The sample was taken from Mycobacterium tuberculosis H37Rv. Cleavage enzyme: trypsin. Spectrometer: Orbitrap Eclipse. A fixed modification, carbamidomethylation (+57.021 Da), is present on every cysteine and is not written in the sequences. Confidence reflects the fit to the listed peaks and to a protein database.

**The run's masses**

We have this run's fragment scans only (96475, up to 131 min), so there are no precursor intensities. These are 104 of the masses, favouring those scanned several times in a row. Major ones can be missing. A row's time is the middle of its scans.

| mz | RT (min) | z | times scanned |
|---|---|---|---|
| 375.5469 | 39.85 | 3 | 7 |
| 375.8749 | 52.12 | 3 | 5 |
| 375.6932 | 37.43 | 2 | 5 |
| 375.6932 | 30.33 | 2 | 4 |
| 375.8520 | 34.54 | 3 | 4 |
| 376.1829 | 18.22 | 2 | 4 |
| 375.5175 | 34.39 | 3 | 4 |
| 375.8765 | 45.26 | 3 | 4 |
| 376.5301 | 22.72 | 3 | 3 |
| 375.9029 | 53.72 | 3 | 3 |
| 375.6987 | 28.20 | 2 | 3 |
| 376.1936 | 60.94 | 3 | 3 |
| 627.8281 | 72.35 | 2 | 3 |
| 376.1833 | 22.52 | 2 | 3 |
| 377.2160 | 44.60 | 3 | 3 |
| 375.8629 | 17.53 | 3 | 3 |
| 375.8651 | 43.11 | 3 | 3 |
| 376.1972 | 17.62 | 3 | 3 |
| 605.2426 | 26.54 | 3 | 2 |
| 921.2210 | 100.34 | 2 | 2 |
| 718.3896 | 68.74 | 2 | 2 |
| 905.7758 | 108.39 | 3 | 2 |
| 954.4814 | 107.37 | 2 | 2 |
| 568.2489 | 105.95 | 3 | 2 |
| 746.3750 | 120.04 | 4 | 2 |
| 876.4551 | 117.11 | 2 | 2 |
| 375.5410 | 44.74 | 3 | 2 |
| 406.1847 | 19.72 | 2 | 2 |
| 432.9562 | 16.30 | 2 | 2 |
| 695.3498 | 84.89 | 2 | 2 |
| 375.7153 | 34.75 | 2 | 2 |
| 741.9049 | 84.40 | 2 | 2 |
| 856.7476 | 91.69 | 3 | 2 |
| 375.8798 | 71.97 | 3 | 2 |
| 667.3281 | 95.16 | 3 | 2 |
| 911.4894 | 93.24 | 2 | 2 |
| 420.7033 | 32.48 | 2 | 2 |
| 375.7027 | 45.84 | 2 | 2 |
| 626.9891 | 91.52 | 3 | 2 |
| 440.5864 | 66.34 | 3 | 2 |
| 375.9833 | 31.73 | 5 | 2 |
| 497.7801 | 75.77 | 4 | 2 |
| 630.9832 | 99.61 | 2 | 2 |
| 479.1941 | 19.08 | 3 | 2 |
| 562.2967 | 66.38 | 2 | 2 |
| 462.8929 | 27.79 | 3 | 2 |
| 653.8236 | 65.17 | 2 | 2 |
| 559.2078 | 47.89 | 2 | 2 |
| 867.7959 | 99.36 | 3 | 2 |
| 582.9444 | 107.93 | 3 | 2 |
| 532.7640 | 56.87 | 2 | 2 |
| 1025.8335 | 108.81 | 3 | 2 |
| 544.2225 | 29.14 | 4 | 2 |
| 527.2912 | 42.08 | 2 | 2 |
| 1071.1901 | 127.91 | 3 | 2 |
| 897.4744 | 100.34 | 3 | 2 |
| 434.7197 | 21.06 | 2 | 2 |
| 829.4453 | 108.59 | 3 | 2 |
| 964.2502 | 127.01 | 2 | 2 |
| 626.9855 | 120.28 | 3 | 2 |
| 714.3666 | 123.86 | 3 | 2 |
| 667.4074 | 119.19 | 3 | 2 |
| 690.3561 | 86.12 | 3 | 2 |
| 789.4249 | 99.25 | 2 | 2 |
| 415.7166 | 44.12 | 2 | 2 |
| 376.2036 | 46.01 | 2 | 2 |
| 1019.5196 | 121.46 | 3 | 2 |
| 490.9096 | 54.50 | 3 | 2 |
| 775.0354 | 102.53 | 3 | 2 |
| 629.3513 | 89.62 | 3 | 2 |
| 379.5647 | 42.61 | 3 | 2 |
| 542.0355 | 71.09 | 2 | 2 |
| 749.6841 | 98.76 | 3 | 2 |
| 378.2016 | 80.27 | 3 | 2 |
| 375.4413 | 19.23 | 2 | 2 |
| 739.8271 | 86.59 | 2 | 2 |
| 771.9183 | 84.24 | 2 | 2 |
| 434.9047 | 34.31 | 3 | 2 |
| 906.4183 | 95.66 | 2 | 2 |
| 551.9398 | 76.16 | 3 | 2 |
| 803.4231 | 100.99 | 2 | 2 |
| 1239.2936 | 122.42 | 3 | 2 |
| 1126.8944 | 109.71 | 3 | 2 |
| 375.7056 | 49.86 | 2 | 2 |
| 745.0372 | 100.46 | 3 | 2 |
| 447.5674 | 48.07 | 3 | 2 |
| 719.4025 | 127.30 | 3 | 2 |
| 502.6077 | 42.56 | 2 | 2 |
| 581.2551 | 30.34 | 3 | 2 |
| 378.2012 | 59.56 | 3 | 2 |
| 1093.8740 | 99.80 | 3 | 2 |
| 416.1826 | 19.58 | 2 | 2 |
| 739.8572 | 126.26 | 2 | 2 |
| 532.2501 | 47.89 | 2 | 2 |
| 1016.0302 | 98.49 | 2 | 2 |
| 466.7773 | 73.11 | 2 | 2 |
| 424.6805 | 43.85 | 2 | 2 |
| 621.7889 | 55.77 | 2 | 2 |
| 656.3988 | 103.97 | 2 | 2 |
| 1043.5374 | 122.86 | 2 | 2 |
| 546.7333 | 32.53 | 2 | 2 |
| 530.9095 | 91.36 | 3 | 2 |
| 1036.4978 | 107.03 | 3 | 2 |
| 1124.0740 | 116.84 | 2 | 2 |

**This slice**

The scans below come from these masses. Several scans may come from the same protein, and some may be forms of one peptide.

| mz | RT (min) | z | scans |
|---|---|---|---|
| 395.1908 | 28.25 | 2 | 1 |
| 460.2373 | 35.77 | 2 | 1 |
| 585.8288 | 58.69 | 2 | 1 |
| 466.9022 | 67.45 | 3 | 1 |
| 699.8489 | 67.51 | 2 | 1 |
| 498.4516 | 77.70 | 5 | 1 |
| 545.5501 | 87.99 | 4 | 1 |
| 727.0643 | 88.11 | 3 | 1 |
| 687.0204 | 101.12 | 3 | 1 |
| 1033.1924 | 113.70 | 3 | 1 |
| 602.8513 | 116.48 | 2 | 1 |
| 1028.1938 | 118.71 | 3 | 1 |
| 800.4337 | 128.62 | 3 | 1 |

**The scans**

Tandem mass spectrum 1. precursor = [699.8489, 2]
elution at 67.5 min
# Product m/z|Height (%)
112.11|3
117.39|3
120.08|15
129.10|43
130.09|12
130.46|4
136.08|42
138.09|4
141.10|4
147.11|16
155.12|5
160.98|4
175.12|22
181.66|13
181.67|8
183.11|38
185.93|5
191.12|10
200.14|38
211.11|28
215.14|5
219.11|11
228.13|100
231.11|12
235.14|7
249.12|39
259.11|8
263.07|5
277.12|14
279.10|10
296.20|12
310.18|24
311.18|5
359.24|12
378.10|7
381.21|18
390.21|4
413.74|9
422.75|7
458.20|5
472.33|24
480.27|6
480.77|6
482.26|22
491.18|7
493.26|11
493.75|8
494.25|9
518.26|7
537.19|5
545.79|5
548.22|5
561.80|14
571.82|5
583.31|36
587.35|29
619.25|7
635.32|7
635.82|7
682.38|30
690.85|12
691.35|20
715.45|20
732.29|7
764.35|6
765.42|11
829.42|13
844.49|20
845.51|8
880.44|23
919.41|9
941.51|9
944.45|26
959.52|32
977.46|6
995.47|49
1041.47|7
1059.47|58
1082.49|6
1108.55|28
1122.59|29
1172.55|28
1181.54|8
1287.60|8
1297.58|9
Top candidate: EFYDEKDIALR
How sure: 99%
Source protein: Ferredoxin reductase (Rv0688, P95034)
Annotation: 175.12 [y1]; 359.24 [y3]; 472.33 [y4]; 587.35 [y5]; 715.45 [y6]; 844.49 [y7]; 422.75 [y7^2+]; 959.52 [y8]; 480.27 [y8^2+]; 1122.59 [y9]; 561.80 [y9^2+]; 635.32 [y10^2+]; 277.12 [b2]; 413.74 [y7-18^2+]; 941.51 [y8-18]; 259.11 [b2-18]; 537.19 [b4-18]; 249.12 [a2]; 690.85 [parent-18^2+]; 691.35 [parent-17^2+]; 120.08 [immonium F]; 136.08 [immonium Y]; 480.77 [y8^2+ iso1]; 635.82 [y10^2+ iso1]
Apparently also in the isolation window: LNLDDM(+15.99)VTTAYK, 2+, precursor 700.34. Ions: 147.11 [y1]; 228.13 [b2]; 310.18 [y2]; 381.21 [y3]; 482.26 [y4]; 583.31 [y5]; 682.38 [y6]; 829.42 [y7]; 944.45 [y8]; 1059.47 [y9]; 1172.55 [y10]

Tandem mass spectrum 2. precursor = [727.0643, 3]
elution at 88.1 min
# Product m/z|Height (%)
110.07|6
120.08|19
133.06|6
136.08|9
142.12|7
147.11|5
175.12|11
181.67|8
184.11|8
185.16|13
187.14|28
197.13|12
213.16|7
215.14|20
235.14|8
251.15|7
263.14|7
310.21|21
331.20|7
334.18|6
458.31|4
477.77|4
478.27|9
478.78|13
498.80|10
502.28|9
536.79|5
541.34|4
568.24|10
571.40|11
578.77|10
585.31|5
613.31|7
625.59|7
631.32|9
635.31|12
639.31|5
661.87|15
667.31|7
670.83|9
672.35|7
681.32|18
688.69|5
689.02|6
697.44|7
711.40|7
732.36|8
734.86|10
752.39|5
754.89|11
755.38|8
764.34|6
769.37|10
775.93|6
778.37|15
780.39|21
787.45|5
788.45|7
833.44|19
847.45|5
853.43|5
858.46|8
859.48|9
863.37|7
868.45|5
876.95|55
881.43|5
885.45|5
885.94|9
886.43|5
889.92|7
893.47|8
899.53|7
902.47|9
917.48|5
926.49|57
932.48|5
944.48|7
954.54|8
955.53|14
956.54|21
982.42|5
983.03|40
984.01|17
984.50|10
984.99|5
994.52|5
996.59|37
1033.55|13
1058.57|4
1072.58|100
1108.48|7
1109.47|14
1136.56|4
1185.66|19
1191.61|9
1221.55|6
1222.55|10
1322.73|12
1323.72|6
Top candidate: LTIVSDEVHLPYDRPPLSK
How sure: 99%
Source protein: Ferredoxin reductase (Rv0688, P95034)
Annotation: 147.11 [y1]; 541.34 [y5]; 697.44 [y6]; 1072.58 [y9]; 536.79 [y9^2+]; 1185.66 [y10]; 1322.73 [y11]; 661.87 [y11^2+]; 711.40 [y12^2+]; 775.93 [y13^2+]; 833.44 [y14^2+]; 876.95 [y15^2+]; 926.49 [y16^2+]; 983.03 [y17^2+]; 1033.55 [y18^2+]; 215.14 [b2]; 994.52 [b9]; 868.45 [b15^2+]; 917.48 [y16-18^2+]; 197.13 [b2-18]; 310.21 [b3-18]; 187.14 [a2]; 185.16 [internal IV-28]; 213.16 [internal IV]; 251.15 [internal HL]; 110.07 [immonium H]; 136.08 [immonium Y]

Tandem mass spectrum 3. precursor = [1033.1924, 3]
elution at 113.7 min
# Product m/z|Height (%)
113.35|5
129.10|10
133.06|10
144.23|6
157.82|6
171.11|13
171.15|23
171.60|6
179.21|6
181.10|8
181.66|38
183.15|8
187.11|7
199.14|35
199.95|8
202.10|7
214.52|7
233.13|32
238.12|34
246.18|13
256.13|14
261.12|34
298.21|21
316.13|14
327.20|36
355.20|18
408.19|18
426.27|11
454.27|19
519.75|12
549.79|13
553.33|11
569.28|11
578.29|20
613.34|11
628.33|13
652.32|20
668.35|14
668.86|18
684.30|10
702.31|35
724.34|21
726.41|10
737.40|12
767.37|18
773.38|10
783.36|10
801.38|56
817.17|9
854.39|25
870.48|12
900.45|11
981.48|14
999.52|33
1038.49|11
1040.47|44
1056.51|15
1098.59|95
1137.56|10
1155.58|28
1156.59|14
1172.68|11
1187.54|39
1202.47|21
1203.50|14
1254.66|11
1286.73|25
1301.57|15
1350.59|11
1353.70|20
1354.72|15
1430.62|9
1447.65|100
Top candidate: VVVPAM(+15.99)LGTDVPTGVVVPYFWSDQYDVK
How sure: 99%
Source protein: Ferredoxin reductase (Rv0688, P95034)
Annotation: 246.18 [y2]; 652.32 [y5]; 767.37 [y6]; 854.39 [y7]; 1040.47 [y8]; 1187.54 [y9]; 1350.59 [y10]; 1447.65 [y11]; 724.34 [y11^2+]; 199.14 [b2]; 298.21 [b3]; 613.34 [b6]; 726.41 [b7]; 999.52 [b10]; 1098.59 [b11]; 1353.70 [b14]; 129.10 [y1-18]; 1430.62 [y11-17]; 171.15 [a2]; 238.12 [internal PTG-18]; 256.13 [internal PTG]; 316.13 [internal PAM(+15.99)]; 355.20 [internal VPTG]; 408.19 [internal PYF]; 454.27 [internal PTGVV]; 553.33 [internal PTGVVV]

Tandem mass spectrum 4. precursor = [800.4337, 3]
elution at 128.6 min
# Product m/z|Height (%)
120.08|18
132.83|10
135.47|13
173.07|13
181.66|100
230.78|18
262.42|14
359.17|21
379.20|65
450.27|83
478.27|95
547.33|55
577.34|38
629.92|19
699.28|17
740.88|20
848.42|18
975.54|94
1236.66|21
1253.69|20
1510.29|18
Top candidate: none found

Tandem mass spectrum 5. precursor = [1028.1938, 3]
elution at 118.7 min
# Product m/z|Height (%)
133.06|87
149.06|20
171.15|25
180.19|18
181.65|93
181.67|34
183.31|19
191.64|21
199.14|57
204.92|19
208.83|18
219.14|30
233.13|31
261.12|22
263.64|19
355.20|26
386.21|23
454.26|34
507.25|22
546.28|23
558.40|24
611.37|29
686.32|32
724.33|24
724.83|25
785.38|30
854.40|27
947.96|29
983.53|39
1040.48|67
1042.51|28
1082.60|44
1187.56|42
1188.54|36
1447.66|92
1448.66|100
Top candidate: VVVPAMLGTDVPTGVVVPYFWSDQYDVK with an M+1 precursor
How sure: 90%
Source protein: Ferredoxin reductase (Rv0688, P95034)
Annotation: 854.40 [y7]; 1040.48 [y8]; 1187.56 [y9]; 1447.66 [y11]; 724.33 [y11^2+]; 199.14 [b2]; 983.53 [b10]; 1082.60 [b11]; 507.25 [y4-17]; 171.15 [a2]; 355.20 [internal VPTG]; 454.26 [internal PTGVV]; 724.83 [y11^2+ iso1]; 1448.66 [y11 iso1]

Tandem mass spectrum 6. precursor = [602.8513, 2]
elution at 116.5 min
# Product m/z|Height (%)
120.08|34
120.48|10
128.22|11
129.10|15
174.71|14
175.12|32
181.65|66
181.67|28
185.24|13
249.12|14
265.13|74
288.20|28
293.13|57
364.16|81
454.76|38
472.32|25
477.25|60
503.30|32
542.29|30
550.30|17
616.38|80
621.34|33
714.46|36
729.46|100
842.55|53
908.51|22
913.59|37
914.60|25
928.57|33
Top candidate: EFTLLEALIR
How sure: 99%
Source protein: Transcriptional regulatory protein TcrA (tcrA, O07776)
Annotation: 175.12 [y1]; 288.20 [y2]; 472.32 [y4]; 714.46 [y6]; 928.57 [y8]; 249.12 [a2]; 120.08 [immonium F]

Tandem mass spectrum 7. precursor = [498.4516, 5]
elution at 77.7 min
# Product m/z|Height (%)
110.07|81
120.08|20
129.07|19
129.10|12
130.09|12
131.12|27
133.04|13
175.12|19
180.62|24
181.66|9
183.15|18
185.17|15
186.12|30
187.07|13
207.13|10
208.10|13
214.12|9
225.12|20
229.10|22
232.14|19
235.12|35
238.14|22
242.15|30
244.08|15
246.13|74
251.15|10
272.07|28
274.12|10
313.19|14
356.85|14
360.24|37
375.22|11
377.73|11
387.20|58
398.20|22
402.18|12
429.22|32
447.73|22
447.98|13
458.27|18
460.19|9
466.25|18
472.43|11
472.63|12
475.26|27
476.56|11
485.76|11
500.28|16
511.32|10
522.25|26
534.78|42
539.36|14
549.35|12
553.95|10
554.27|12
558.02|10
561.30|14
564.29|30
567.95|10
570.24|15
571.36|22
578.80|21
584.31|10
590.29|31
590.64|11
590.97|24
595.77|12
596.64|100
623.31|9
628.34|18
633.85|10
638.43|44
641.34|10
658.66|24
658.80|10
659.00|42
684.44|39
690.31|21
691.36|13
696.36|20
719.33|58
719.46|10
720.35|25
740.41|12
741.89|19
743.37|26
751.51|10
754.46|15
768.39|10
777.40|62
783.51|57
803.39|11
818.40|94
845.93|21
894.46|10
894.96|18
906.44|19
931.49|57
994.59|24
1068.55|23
Top candidate: IQCLGEPHATDVVHLVEDDGRK
How sure: 99%
Source protein: Ferredoxin reductase (Rv0688, P95034)
Annotation: 360.24 [y3]; 180.62 [y3^2+]; 475.26 [y4]; 238.14 [y4^2+]; 590.29 [y5]; 719.33 [y6]; 818.40 [y7]; 931.49 [y8]; 466.25 [y8^2+]; 1068.55 [y9]; 534.78 [y9^2+]; 356.85 [y9^3+]; 584.31 [y10^2+]; 633.85 [y11^2+]; 691.36 [y12^2+]; 741.89 [y13^2+]; 777.40 [y14^2+]; 845.93 [y15^2+]; 564.29 [y15^3+]; 894.46 [y16^2+]; 596.64 [y16^3+]; 658.66 [y18^3+]; 696.36 [y19^3+]; 242.15 [b2]; 402.18 [b3]; 554.27 [b10^2+]; 590.64 [b16^3+]; 129.10 [y1-18]; 130.09 [y1-17]; 768.39 [y14-18^2+]; 225.12 [b2-17]; 187.07 [internal GE]; 207.13 [internal PH-28]; 235.12 [internal PH]; 246.13 [internal CL-28]; 251.15 [internal HL]; 274.12 [internal CL]; 460.19 [internal CLGE]; 110.07 [immonium H]; 133.04 [immonium C(cam)]; 659.00 [y18^3+ iso1]; 894.96 [y16^2+ iso1]

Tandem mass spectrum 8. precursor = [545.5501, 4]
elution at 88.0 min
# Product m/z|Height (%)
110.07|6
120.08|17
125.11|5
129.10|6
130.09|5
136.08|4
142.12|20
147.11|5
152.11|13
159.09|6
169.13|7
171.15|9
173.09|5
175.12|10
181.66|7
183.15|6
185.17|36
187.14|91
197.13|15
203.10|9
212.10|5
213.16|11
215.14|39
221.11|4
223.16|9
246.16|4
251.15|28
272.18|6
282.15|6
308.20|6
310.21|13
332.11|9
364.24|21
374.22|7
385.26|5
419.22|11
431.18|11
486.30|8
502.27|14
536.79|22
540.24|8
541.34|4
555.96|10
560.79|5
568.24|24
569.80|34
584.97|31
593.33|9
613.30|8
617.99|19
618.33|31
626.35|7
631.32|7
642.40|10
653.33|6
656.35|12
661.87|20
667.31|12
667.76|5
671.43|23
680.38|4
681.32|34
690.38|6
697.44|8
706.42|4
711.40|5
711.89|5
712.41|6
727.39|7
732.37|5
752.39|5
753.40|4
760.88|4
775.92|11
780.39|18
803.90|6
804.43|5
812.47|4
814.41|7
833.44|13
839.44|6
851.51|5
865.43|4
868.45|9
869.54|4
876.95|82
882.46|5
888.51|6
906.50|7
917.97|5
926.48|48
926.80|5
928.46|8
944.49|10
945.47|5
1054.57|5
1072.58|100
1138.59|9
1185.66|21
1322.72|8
Same neutral mass as scan 2, in a different charge state and at about the same time. Shared peaks include that scan's y10, y11, y11^2+, y12^2+, y13^2+, y14^2+, y15^2+ and y16^2+.
Top candidate: LTIVSDEVHLPYDRPPLSK
How sure: 99%
Source protein: Ferredoxin reductase (Rv0688, P95034)
Annotation: 147.11 [y1]; 541.34 [y5]; 697.44 [y6]; 812.47 [y7]; 1072.58 [y9]; 536.79 [y9^2+]; 1185.66 [y10]; 593.33 [y10^2+]; 1322.72 [y11]; 661.87 [y11^2+]; 711.40 [y12^2+]; 775.92 [y13^2+]; 833.44 [y14^2+]; 555.96 [y14^3+]; 876.95 [y15^2+]; 584.97 [y15^3+]; 926.48 [y16^2+]; 617.99 [y16^3+]; 215.14 [b2]; 868.45 [b15^2+]; 129.10 [y1-18]; 130.09 [y1-17]; 1054.57 [y9-18]; 917.97 [y16-17^2+]; 197.13 [b2-18]; 310.21 [b3-18]; 187.14 [a2]; 185.17 [internal IV-28]; 213.16 [internal IV]; 223.16 [internal HL-28]; 251.15 [internal HL]; 308.20 [internal PPL]; 332.11 [internal SDE]; 431.18 [internal VSDE]; 110.07 [immonium H]; 136.08 [immonium Y]; 618.33 [y16^3+ iso1]
Apparently also in the isolation window: VVWLPLNSAGSTVHR, 3+, precursor 545.97. Ions: 175.12 [y1]; 656.35 [y6]; 727.39 [y7]; 928.46 [y9]; 1138.59 [y11]

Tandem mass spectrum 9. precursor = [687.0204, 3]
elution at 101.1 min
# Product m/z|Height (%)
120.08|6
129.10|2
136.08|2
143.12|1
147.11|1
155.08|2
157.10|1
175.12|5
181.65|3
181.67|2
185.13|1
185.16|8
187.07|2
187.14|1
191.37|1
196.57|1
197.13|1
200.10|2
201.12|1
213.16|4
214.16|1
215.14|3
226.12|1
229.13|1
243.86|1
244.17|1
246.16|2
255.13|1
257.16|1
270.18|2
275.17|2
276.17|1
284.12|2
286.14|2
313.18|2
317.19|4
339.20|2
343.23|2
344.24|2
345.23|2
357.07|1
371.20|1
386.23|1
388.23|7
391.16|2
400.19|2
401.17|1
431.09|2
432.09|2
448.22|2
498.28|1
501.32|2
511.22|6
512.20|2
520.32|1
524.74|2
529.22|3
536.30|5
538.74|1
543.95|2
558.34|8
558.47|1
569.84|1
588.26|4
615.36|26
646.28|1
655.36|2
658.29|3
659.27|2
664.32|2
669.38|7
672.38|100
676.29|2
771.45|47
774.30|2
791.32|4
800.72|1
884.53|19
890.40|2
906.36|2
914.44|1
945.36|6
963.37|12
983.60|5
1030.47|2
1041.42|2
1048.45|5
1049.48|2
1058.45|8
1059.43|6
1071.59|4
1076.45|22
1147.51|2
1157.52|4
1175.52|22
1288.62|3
Top candidate: EGVNEFDDGIVIVGGGLAAAR
How sure: 99%
Source protein: Ferredoxin reductase (Rv0688, P95034)
Annotation: 175.12 [y1]; 246.16 [y2]; 317.19 [y3]; 388.23 [y4]; 501.32 [y5]; 558.34 [y6]; 615.36 [y7]; 672.38 [y8]; 771.45 [y9]; 386.23 [y9^2+]; 884.53 [y10]; 983.60 [y11]; 187.07 [b2]; 286.14 [b3]; 400.19 [b4]; 529.22 [b5]; 676.29 [b6]; 791.32 [b7]; 906.36 [b8]; 963.37 [b9]; 1076.45 [b10]; 1175.52 [b11]; 1288.62 [b12]; 229.13 [y2-17]; 371.20 [y4-17]; 655.36 [y8-17]; 511.22 [b5-18]; 512.20 [b5-17]; 658.29 [b6-18]; 659.27 [b6-17]; 774.30 [b7-17]; 945.36 [b9-18]; 1058.45 [b10-18]; 1059.43 [b10-17]; 1157.52 [b11-18]; 1048.45 [a10]; 129.10 [internal GV-28]; 157.10 [internal GV]; 185.13 [internal LA]; 185.16 [internal IV-28]; 213.16 [internal IV]; 270.18 [internal GIV]; 391.16 [internal NEF]; 401.17 [internal DDGI]; 120.08 [immonium F]

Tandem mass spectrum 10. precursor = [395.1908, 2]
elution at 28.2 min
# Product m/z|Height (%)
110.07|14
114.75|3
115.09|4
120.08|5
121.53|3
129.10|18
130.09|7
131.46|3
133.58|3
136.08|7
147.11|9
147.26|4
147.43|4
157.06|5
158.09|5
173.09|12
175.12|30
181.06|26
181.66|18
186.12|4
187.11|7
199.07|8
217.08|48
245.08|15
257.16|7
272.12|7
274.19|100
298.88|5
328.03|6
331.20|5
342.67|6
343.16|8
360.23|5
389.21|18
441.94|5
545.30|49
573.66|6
Top candidate: DEGVDVR
How sure: 85%
Source protein: Ferredoxin reductase (Rv0688, P95034)
Annotation: 175.12 [y1]; 274.19 [y2]; 389.21 [y3]; 545.30 [y5]; 245.08 [b2]; 158.09 [y1-17]; 257.16 [y2-17]; 217.08 [a2]; 272.12 [internal GVD]

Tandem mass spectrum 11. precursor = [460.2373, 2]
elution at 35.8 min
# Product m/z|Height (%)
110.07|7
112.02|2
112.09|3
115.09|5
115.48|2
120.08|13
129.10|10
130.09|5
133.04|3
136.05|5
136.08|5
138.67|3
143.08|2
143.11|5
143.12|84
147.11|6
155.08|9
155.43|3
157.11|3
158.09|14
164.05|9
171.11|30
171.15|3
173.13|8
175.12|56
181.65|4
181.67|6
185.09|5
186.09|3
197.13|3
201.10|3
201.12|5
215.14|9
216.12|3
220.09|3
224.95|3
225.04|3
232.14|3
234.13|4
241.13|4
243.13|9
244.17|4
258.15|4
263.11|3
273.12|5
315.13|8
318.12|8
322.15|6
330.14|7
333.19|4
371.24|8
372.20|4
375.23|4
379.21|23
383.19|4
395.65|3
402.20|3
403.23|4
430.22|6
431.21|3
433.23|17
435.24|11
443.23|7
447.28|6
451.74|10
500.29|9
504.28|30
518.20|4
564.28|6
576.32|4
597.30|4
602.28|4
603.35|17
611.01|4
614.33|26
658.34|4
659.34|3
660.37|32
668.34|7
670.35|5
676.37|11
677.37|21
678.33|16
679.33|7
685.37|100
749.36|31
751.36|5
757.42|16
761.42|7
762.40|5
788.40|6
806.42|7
Top candidate: AVANELM(+15.99)R
How sure: 99%
Source protein: Conserved protein (Rv0543c, O06409)
Annotation: 175.12 [y1]; 322.15 [y2]; 435.24 [y3]; 564.28 [y4]; 678.33 [y5]; 749.36 [y6]; 171.11 [b2]; 157.11 [y1-18]; 158.09 [y1-17]; 258.15 [y2-64]; 371.24 [y3-64]; 500.29 [y4-64]; 614.33 [y5-64]; 685.37 [y6-64]; 143.12 [a2]; 315.13 [internal ANE]; 112.09 [immonium R-17]

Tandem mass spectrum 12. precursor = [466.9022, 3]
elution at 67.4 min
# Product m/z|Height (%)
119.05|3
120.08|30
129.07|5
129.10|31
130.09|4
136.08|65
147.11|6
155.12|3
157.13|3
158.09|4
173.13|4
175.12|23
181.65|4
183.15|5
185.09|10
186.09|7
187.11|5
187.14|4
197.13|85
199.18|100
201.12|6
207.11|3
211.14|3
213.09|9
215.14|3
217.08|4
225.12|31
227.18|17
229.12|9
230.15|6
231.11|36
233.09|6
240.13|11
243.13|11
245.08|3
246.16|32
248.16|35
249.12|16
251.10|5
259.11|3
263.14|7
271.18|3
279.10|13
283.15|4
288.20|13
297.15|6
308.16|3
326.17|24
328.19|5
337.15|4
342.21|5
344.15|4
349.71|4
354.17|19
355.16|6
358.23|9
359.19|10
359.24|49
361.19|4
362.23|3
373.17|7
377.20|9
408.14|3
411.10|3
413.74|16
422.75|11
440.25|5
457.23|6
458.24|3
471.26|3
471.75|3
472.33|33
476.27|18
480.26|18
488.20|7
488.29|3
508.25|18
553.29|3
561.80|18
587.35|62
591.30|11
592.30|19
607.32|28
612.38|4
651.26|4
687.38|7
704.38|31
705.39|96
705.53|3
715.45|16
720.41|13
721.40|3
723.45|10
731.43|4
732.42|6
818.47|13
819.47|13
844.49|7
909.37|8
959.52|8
The same neutral mass as scan 1, in a different charge state and at about the same time. The peaks in common include scan 1's y4, y5, y6, y7, y7^2+, y8, y8^2+ and y9^2+.
Top candidate: EFYDEKDIALR
How sure: 99%
Source protein: Ferredoxin reductase (Rv0688, P95034)
Annotation: 175.12 [y1]; 288.20 [y2]; 359.24 [y3]; 472.33 [y4]; 587.35 [y5]; 715.45 [y6]; 358.23 [y6^2+]; 844.49 [y7]; 422.75 [y7^2+]; 959.52 [y8]; 480.26 [y8^2+]; 561.80 [y9^2+]; 158.09 [y1-17]; 271.18 [y2-17]; 342.21 [y3-17]; 349.71 [y6-17^2+]; 413.74 [y7-18^2+]; 471.26 [y8-18^2+]; 471.75 [y8-17^2+]; 259.11 [b2-18]; 909.37 [b7-18]; 249.12 [a2]; 355.16 [internal DEK-18]; 373.17 [internal DEK]; 408.14 [internal YDE]; 488.20 [internal DEKD]; 120.08 [immonium F]; 136.08 [immonium Y]
Apparently also in the isolation window: LILDVETK, 2+, precursor 465.78. Ions: 147.11 [y1]; 227.18 [b2]; 248.16 [y2]; 377.20 [y3]; 476.27 [y4]; 591.30 [y5]; 704.38 [y6]

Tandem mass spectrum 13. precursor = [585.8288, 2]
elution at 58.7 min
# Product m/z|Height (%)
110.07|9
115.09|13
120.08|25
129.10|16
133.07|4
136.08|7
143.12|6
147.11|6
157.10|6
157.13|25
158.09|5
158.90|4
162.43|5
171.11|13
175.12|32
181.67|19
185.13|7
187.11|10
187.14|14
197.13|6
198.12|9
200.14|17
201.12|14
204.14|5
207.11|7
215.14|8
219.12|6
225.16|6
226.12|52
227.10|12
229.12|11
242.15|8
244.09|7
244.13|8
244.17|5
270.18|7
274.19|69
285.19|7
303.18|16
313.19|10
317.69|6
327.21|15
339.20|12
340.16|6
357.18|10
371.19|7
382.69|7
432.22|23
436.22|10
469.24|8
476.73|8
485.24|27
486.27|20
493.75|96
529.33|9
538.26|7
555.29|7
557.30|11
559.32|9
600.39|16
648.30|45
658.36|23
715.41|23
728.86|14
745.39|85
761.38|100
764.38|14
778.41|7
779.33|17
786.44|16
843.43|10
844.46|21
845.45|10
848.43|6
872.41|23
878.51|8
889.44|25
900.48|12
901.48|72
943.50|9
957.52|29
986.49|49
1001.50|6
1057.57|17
Top candidate: IGVGVSTAPDVR
How sure: 99%
Source protein: Uncharacterized protein Rv0628c (Rv0628c, P9WKS7)
Annotation: 175.12 [y1]; 274.19 [y2]; 486.27 [y4]; 557.30 [y5]; 658.36 [y6]; 745.39 [y7]; 844.46 [y8]; 901.48 [y9]; 1057.57 [y11]; 171.11 [b2]; 270.18 [b3]; 327.21 [b4]; 158.09 [y1-17]; 469.24 [y4-17]; 143.12 [a2]; 226.12 [internal GVS-18]; 244.13 [internal GVS]; 313.19 [internal GVGV]; 357.18 [internal STAP]
Apparently also in the isolation window: ALPQLTDEQR, 2+, precursor 585.81. Ions: 185.13 [b2]; 303.18 [y2]; 432.22 [y3]; 648.30 [y5]; 761.38 [y6]; 889.44 [y7]; 986.49 [y8]

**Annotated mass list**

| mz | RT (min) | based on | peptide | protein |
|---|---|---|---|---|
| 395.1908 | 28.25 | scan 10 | DEGVDVR | Ferredoxin reductase (P95034) |
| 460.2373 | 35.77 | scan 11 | AVANELM(+15.99)R | Conserved protein (O06409) |
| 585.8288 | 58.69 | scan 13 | IGVGVSTAPDVR | Rv0628c |
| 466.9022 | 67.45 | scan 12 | EFYDEKDIALR | Ferredoxin reductase (P95034) |
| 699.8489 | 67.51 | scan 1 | EFYDEKDIALR | Ferredoxin reductase (P95034) |
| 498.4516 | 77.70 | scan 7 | IQCLGEPHATDVVHLVEDDGRK | Ferredoxin reductase (P95034) |
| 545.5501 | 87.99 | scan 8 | LTIVSDEVHLPYDRPPLSK | Ferredoxin reductase (P95034) |
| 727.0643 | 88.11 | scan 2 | LTIVSDEVHLPYDRPPLSK | Ferredoxin reductase (P95034) |
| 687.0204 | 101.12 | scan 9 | EGVNEFDDGIVIVGGGLAAAR | Ferredoxin reductase (P95034) |
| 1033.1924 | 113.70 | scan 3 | VVVPAM(+15.99)LGTDVPTGVVVPYFWSDQYDVK | Ferredoxin reductase (P95034) |
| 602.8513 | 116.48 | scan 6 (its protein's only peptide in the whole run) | EFTLLEALIR | tcrA (rests on one peptide) |
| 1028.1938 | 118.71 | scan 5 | VVVPAMLGTDVPTGVVVPYFWSDQYDVK with an M+1 precursor | Ferredoxin reductase (P95034) |
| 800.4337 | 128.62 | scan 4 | unknown | - |

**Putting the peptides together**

- Scans 1, 2, 3, 5, 7, 8, 9, 10 and 12: 6 peptides of Ferredoxin reductase (Rv0688, P95034). These scans cover residues 9-29, 43-61, 77-87, 208-214 and 312-361 of its 406 residues.